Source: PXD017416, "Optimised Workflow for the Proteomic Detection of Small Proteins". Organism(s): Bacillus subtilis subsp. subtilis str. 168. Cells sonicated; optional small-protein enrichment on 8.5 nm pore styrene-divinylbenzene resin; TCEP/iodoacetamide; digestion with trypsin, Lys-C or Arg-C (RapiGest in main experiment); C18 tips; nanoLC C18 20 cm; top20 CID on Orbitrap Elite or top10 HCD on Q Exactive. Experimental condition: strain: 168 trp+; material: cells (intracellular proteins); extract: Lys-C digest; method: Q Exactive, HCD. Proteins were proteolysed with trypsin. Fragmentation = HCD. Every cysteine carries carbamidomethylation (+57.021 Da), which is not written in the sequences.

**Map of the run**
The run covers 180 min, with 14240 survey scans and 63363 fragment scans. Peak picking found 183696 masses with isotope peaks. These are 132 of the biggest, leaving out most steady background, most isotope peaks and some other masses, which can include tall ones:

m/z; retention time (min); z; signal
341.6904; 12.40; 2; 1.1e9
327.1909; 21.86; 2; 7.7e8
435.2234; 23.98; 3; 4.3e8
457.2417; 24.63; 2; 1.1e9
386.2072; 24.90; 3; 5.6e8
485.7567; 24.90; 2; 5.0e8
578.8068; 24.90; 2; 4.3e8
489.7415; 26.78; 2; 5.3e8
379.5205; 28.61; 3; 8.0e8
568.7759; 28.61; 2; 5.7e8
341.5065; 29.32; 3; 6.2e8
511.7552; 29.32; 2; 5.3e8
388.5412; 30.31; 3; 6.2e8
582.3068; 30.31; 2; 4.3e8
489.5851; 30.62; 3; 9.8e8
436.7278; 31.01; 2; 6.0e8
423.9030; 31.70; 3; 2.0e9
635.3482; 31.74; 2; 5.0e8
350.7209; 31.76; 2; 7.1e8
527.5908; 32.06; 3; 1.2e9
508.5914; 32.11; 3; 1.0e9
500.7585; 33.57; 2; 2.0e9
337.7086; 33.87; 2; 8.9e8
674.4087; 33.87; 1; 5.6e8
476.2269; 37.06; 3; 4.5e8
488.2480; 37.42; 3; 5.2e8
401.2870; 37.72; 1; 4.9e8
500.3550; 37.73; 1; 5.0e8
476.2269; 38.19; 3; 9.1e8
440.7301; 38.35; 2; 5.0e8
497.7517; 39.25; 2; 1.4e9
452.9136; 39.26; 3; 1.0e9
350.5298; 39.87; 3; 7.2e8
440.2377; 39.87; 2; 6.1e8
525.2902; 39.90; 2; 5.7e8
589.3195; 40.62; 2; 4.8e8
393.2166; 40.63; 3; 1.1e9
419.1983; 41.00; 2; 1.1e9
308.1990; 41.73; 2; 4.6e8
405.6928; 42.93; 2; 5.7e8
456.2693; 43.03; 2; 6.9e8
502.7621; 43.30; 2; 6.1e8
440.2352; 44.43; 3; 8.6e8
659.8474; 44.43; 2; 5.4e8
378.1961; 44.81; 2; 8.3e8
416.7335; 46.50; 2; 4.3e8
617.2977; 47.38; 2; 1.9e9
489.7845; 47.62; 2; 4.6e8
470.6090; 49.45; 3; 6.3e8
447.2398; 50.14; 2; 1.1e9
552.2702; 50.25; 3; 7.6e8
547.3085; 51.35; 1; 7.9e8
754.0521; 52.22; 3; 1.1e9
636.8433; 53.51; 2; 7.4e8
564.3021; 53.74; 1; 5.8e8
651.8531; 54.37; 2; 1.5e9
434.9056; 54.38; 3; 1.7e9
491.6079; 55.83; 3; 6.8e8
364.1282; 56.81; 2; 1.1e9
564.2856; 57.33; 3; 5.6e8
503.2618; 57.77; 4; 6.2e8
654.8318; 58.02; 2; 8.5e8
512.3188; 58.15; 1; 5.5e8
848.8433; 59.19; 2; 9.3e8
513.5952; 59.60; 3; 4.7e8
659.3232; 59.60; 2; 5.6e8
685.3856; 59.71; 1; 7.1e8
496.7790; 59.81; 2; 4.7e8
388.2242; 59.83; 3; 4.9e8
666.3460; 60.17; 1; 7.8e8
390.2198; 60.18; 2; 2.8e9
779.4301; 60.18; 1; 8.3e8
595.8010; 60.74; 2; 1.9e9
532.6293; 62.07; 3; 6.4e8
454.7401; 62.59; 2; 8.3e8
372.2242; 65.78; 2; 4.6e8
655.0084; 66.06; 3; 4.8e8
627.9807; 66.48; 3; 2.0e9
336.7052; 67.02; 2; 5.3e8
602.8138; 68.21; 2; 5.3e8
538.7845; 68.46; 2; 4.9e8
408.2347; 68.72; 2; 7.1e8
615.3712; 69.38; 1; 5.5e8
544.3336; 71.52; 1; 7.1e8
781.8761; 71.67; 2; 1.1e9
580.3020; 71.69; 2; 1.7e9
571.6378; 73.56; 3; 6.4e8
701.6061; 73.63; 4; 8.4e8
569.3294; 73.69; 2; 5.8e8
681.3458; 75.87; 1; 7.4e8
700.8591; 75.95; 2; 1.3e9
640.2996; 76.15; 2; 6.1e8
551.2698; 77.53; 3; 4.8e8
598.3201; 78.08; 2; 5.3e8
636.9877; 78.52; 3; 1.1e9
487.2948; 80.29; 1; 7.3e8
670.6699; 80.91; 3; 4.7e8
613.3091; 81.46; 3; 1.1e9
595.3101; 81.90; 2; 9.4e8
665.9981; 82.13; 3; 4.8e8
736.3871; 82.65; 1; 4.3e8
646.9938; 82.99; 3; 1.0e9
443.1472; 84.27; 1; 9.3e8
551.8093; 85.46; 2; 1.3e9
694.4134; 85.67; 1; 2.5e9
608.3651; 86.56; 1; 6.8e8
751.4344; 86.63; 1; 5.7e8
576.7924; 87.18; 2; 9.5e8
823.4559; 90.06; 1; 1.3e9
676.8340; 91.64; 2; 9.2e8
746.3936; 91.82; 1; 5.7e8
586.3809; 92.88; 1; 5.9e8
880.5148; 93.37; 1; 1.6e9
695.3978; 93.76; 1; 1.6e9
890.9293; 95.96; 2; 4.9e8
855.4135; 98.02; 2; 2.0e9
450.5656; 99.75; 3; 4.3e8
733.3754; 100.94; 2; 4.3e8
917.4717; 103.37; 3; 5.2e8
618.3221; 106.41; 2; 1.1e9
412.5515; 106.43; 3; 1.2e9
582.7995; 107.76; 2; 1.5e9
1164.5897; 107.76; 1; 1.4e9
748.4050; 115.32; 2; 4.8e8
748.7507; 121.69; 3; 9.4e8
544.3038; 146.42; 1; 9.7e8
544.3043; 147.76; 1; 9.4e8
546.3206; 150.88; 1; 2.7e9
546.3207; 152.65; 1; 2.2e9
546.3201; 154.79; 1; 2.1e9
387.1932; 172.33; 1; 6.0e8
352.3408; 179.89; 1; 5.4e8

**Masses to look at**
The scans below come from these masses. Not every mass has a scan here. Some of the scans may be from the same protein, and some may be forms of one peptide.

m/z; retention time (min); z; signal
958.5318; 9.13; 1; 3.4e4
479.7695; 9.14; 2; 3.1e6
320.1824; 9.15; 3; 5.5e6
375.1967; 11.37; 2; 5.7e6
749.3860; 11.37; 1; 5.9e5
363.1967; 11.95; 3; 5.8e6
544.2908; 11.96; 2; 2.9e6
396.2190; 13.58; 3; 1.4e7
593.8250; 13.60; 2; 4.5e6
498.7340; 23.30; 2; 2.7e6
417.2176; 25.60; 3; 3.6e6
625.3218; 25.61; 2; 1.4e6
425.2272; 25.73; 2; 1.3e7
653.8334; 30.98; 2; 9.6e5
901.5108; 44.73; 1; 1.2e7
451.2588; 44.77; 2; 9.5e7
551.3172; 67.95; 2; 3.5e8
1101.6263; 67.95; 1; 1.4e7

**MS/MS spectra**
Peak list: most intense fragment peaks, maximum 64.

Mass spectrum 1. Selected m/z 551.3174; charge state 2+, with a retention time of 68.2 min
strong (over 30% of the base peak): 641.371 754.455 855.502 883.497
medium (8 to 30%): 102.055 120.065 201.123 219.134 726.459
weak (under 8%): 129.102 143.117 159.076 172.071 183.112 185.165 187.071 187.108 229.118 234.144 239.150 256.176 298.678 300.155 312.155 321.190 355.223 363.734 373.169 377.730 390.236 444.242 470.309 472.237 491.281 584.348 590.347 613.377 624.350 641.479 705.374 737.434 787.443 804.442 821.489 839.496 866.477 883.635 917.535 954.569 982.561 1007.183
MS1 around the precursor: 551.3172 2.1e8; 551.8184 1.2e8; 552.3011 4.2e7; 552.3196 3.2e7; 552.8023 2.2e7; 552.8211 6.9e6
Annotation: y(1) = 120.065, y(2) = 219.134, b(2) = 256.176, b(4) = 470.309, b(5) = 584.348, b(6) = 641.371, b(6)++ = 321.190, b(7) = 754.455, b(7)++ = 377.730, b(8) = 883.497, b(9) = 982.561, y(1)-H2O = 102.055, y(2)-H2O = 201.123, b(2)-NH3 = 239.150, b(6)-NH3 = 624.350, b(7)-NH3 = 737.434, b(8)-NH3 = 866.477, a(6) = 613.377, a(7) = 726.459, a(8) = 855.502, a(9) = 954.569, int(NG) = 172.071, int(EV) = 229.118, int(GIE) = 300.155
Hits:
1) VRLTNGIEVT	0.99

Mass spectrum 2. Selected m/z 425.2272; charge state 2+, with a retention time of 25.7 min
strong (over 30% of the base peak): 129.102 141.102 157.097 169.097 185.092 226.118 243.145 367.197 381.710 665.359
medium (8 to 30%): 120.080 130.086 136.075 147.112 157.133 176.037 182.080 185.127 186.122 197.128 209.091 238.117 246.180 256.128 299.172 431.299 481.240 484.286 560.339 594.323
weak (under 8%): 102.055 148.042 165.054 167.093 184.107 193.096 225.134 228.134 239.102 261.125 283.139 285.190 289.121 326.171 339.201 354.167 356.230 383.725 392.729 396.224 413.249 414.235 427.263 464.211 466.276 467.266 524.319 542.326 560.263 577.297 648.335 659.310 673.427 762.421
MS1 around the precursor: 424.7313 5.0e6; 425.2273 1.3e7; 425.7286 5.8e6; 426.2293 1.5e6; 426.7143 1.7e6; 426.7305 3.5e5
Annotation: y(1) = 182.080, y(2) = 239.102, y(3) = 367.197, y(4) = 481.240, y(5) = 594.323, y(6) = 665.359, y(7)++ = 381.710, b(2) = 185.092, b(3) = 256.128, y(4)-NH3 = 464.211, y(5)-NH3 = 577.297, y(6)-NH3 = 648.335, b(3)-H2O = 238.117, a(2) = 157.097, a(3) = 228.134, int(PA-CO) = 141.102, int(AL-CO) = 157.133, int(PA) = 169.097, int(AL) = 185.127, int(KG) = 186.122, int(NK) = 243.145, int(ALN) = 299.172, int(LNK) = 356.230, int(PALN) = 396.224, int(LNKG) = 413.249, int(ALNK) = 427.263, int(PALNK) = 524.319, Y immonium = 136.075
Hits:
1) SPALNKGY	0.99

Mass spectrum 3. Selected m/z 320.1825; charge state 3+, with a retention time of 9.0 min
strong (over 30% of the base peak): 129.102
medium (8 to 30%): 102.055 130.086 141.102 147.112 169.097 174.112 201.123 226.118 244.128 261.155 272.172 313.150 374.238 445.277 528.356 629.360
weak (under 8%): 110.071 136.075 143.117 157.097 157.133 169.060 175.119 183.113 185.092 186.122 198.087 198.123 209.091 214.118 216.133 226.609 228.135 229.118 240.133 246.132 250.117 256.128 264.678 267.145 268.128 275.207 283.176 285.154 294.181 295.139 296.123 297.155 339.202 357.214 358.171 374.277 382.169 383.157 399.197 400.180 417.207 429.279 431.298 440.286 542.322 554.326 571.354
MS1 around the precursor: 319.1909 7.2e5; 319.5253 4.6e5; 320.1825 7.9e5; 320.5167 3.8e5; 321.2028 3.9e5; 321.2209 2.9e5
Annotation: y(1) = 147.112, y(2) = 261.155, y(3) = 374.238, y(4) = 445.277, y(5) = 542.322, y(6) = 629.360, b(4) = 417.207, y(1)-H2O = 129.102, y(1)-NH3 = 130.086, y(2)-NH3 = 244.128, y(3)-NH3 = 357.214, b(3)-NH3 = 313.150, b(4)-H2O = 399.197, b(4)-NH3 = 400.180, int(SPA) = 256.128
Hits:
1) NSKSPALNK	0.99

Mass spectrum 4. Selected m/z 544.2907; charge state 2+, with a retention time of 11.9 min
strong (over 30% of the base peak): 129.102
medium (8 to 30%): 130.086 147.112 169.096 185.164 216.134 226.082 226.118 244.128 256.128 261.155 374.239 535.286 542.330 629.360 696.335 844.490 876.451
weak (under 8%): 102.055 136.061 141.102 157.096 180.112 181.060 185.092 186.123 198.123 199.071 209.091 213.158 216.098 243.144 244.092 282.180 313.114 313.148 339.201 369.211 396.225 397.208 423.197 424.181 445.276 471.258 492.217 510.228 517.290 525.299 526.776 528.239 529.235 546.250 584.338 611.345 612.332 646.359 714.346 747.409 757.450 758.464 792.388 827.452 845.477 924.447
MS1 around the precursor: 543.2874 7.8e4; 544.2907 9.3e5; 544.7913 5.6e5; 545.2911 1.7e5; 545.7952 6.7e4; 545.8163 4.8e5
Relative to scan 3, the neutral mass is about 129.04 Da heavier. Shared peaks include scan 3's y(1), y(2), y(3), y(4), y(5) and y(6). Shifted by that mass: scan 3's b(4) to 546.250 (b(5) here).
Annotation: y(1) = 147.112, y(2) = 261.155, y(3) = 374.239, y(4) = 445.276, y(5) = 542.330, y(6) = 629.360, y(7) = 757.450, y(8) = 844.490, b(2) = 244.092, b(5) = 546.250, b(7) = 714.346, y(1)-H2O = 129.102, y(1)-NH3 = 130.086, y(2)-H2O = 243.144, y(2)-NH3 = 244.128, y(5)-NH3 = 525.299, y(6)-H2O = 611.345, y(6)-NH3 = 612.332, y(8)-NH3 = 827.452, y(9)-NH3++ = 471.258, b(2)-H2O = 226.082, b(3)-H2O = 313.114, b(5)-H2O = 528.239, b(6)-H2O++ = 313.148, b(7)-H2O = 696.335, b(9)-NH3 = 924.447, a(1) = 102.055, a(2) = 216.098, p-H2O++ = 535.286, int(PA-CO) = 141.102, int(SP-CO) = 157.096, int(PA) = 169.096, int(SP) = 185.092, int(SK-H2O) = 198.123, int(SK) = 216.134, int(SPA) = 256.128, int(PAL) = 282.180, int(SPAL) = 369.211, int(PALN) = 396.225
Hits:
1) ENSKSPALNK	0.99

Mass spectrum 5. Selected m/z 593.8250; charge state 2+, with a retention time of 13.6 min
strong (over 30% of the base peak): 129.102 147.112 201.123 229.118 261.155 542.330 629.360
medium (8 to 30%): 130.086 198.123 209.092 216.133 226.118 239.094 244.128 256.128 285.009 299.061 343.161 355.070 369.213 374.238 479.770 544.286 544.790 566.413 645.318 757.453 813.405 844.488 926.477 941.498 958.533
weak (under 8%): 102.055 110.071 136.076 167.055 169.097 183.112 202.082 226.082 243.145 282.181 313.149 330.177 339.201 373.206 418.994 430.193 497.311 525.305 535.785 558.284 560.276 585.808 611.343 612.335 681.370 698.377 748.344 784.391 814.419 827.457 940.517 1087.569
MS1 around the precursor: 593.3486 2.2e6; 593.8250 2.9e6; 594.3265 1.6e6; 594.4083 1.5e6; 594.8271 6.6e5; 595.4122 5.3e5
Relative to scan 4, this peptide measures about 99.07 Da heavier. Shared peaks include scan 4's y(1), y(2), y(3), y(5), y(6), y(7) and y(8). Shifted by that mass: that scan's b(2) to 343.161 (b(3) here), b(5) to 645.318 (b(6) here), b(7) to 813.405 (b(8) here).
Annotation: y(1) = 147.112, y(2) = 261.155, y(3) = 374.238, y(5) = 542.330, y(6) = 629.360, y(7) = 757.453, y(8) = 844.488, y(9) = 958.533, y(9)++ = 479.770, y(10) = 1087.569, y(10)++ = 544.286, b(2) = 229.118, b(3) = 343.161, b(4) = 430.193, b(5) = 558.284, b(6) = 645.318, b(8) = 813.405, y(1)-H2O = 129.102, y(1)-NH3 = 130.086, y(2)-H2O = 243.145, y(2)-NH3 = 244.128, y(5)-NH3 = 525.305, y(6)-H2O = 611.343, y(6)-NH3 = 612.335, y(8)-NH3 = 827.457, y(9)-H2O = 940.517, y(9)-NH3 = 941.498, a(2) = 201.123, int(PA) = 169.097, int(SK-H2O) = 198.123, int(NS) = 202.082, int(SK) = 216.133, int(SPA) = 256.128, int(PAL) = 282.181, int(NSK) = 330.177, int(SPAL) = 369.213, E immonium = 102.055, y(10)++ isotope = 544.790
Hits:
1) VENSKSPALNK	0.99

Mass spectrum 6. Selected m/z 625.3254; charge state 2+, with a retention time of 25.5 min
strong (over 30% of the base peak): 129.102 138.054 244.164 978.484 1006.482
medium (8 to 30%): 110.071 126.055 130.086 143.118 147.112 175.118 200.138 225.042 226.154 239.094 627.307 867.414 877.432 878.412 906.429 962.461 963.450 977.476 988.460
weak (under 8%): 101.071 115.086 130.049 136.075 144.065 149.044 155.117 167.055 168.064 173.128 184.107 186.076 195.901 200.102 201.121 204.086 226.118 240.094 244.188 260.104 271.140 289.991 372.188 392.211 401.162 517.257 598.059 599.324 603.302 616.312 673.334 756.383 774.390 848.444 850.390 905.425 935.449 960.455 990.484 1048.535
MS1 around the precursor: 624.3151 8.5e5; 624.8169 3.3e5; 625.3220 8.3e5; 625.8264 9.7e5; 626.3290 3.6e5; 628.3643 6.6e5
Annotation: y(1) = 147.112, y(2) = 244.164, b(2) = 260.104, b(4) = 517.257, b(5) = 616.312, b(6) = 673.334, b(7) = 774.390, b(8) = 905.425, b(9) = 1006.482, y(1)-H2O = 129.102, y(1)-NH3 = 130.086, y(2)-H2O = 226.154, b(7)-H2O = 756.383, b(9)-H2O = 988.460, a(8) = 877.432, a(9) = 978.484
Hits:
1) VCTRVGTMTPK	0.99

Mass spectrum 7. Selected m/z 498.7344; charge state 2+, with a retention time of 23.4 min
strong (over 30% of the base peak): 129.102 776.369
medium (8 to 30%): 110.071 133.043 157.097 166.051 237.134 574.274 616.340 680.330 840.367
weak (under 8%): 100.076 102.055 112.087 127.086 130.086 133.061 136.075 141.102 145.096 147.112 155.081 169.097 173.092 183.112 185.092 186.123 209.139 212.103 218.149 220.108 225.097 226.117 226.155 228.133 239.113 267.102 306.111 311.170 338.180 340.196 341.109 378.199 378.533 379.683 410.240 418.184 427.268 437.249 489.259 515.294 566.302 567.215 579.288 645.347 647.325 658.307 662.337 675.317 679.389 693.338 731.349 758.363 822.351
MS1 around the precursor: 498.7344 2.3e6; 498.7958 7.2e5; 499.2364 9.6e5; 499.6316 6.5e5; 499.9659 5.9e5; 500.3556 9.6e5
Annotation: y(1) = 166.051, y(2) = 267.102, y(5) = 579.288, y(6) = 680.330, y(7) = 840.367, b(2) = 157.097, b(4) = 418.184, b(5) = 574.274, y(1)-CH4SO = 102.055, y(3)-H2O = 306.111, y(5)-CH4SO = 515.294, y(6)-CH4SO = 616.340, y(6)-H2O = 662.337, y(7)-CH4SO = 776.369, y(7)-H2O = 822.351, a(2) = 129.102, R-NH3 immonium = 112.087, C(cam) immonium = 133.043
Hits:
1) GVCTRVGTM(ox)	0.99

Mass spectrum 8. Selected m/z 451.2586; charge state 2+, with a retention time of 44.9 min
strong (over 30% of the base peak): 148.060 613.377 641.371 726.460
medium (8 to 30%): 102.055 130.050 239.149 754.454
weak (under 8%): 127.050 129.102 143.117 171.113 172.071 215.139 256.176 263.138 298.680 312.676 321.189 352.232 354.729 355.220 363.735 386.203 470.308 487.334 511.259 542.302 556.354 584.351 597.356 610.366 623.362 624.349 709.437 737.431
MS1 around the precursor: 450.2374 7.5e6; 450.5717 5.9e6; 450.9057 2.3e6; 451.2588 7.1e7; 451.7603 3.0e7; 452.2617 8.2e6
Relative to scan 1, this peptide measures about 200.12 Da lighter. The peaks in common include scan 1's b(2), b(4), b(5), b(6), b(6)++ and b(7).
Annotation: y(1) = 148.060, b(2) = 256.176, b(4) = 470.308, b(5) = 584.351, b(6) = 641.371, b(6)++ = 321.189, b(7) = 754.454, y(1)-H2O = 130.050, b(2)-NH3 = 239.149, b(3)-NH3 = 352.232, b(6)-H2O = 623.362, b(6)-NH3 = 624.349, b(6)-NH3++ = 312.676, b(7)-NH3 = 737.431, a(5) = 556.354, a(6) = 613.377, a(7) = 726.460, int(GI-CO) = 143.117, int(GI) = 171.113, int(NG) = 172.071, int(LT) = 215.139, int(LTNG) = 386.203, E immonium = 102.055
Hits:
1) VRLTNGIE	0.98

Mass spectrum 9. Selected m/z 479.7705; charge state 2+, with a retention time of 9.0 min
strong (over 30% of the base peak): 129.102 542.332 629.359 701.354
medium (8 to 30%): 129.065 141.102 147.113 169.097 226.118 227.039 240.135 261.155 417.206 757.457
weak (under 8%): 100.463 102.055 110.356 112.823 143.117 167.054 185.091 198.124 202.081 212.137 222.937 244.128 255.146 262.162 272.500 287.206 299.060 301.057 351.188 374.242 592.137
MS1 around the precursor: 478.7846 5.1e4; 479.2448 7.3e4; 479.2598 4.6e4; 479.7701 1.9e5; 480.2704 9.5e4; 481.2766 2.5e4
The same neutral mass as scan 3, in a different charge state and at about the same time. Shared peaks include that scan's b(4), y(1), y(2), y(3), y(5) and y(6).
Annotation: y(1) = 147.113, y(2) = 261.155, y(3) = 374.242, y(5) = 542.332, y(6) = 629.359, y(7) = 757.457, b(2) = 202.081, b(4) = 417.206, y(1)-H2O = 129.102, y(2)-NH3 = 244.128
Hits:
1) NSKSPALNK	0.99

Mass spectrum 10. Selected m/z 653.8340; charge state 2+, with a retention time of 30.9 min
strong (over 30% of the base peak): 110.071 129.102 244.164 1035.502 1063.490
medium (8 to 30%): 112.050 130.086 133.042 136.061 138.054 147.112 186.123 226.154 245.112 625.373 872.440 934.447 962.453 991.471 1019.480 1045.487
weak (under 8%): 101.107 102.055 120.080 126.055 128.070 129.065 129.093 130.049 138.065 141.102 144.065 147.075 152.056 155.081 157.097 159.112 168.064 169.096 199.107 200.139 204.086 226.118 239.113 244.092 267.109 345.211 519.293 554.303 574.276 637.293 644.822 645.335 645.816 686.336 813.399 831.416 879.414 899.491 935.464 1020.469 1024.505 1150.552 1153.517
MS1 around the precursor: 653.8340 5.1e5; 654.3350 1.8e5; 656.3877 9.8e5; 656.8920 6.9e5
Compared with scan 6, this peptide measures about 57.02 Da heavier. Recurring here: scan 6's y(1) and y(2). Moved by the same mass: that scan's b(4) to 574.276 (b(5) here), b(7) to 831.416 (b(8) here), b(8) to 962.453 (b(9) here), b(9) to 1063.490 (b(10) here).
Annotation: y(1) = 147.112, y(2) = 244.164, y(3) = 345.211, y(10) = 1150.552, b(2) = 157.097, b(5) = 574.276, b(8) = 831.416, b(9) = 962.453, b(10) = 1063.490, y(1)-NH3 = 130.086, y(2)-H2O = 226.154, b(8)-H2O = 813.399, b(10)-H2O = 1045.487, a(2) = 129.102, a(10) = 1035.502, p-H2O++ = 644.822, int(TP) = 199.107, K immonium = 101.107, C(cam) immonium = 133.042
Hits:
1) GVCTRVGTMTPK	0.90

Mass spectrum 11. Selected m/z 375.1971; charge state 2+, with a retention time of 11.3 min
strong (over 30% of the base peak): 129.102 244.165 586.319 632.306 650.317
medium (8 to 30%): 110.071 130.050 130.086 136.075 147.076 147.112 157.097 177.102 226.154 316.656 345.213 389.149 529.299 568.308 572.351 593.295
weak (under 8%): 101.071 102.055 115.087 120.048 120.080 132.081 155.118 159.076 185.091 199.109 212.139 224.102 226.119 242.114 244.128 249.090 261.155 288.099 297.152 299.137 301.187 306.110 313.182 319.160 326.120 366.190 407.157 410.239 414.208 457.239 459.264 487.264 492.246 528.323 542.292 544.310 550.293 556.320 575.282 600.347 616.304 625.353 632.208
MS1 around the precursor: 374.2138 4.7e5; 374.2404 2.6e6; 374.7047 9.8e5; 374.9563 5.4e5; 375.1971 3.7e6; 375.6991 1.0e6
Relative to scan 10, the neutral mass is about 557.27 Da lighter. The peaks in common include that scan's y(1), y(2) and y(3).
Annotation: y(1) = 147.112, y(2) = 244.165, y(3) = 345.213, y(4) = 492.246, y(5) = 593.295, y(5)++ = 297.152, y(6) = 650.317, b(2) = 157.097, y(1)-NH3 = 130.086, y(2)-H2O = 226.154, y(5)-CH4SO = 529.299, y(5)-H2O = 575.282, y(6)-CH4SO = 586.319, y(6)-H2O = 632.306, y(6)-H2O++ = 316.656, a(2) = 129.102, p-H2O++ = 366.190, int(GT) = 159.076, int(TP) = 199.109, int(TM(ox)) = 249.090, int(GTM(ox)-H2O) = 288.099, int(GTM(ox)) = 306.110, int(GTM(ox)T) = 407.157
Hits:
1) VGTM(ox)TPK	0.99

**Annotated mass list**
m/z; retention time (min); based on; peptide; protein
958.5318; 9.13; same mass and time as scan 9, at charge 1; NSKSPALNK; rpsL
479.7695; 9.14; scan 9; NSKSPALNK; rpsL
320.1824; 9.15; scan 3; NSKSPALNK; rpsL
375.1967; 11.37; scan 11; VGTM(ox)TPK; rpsL
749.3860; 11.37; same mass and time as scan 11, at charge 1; VGTM(ox)TPK; rpsL
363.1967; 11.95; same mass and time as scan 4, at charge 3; ENSKSPALNK; rpsL
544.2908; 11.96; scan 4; ENSKSPALNK; rpsL
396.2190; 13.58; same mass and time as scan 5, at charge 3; VENSKSPALNK; rpsL
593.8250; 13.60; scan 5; VENSKSPALNK; rpsL
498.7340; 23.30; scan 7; GVCTRVGTM(ox); rpsL
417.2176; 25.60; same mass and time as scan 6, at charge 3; VCTRVGTMTPK; rpsL
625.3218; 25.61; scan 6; VCTRVGTMTPK; rpsL
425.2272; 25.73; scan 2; SPALNKGY; rpsL
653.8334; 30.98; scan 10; GVCTRVGTMTPK; rpsL
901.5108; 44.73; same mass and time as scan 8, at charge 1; VRLTNGIE; rpsL
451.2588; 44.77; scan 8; VRLTNGIE; rpsL
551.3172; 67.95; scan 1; VRLTNGIEVT; rpsL
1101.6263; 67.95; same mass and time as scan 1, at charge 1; VRLTNGIEVT; rpsL

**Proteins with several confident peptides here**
- Scans 1, 2, 3, 4, 5, 6, 7, 8, 9, 10 and 11: 10 peptides of Small ribosomal subunit protein uS12 (rpsL, P21472). These scans cover residues 16-28, 45-56 and 68-77 of its 138 residues.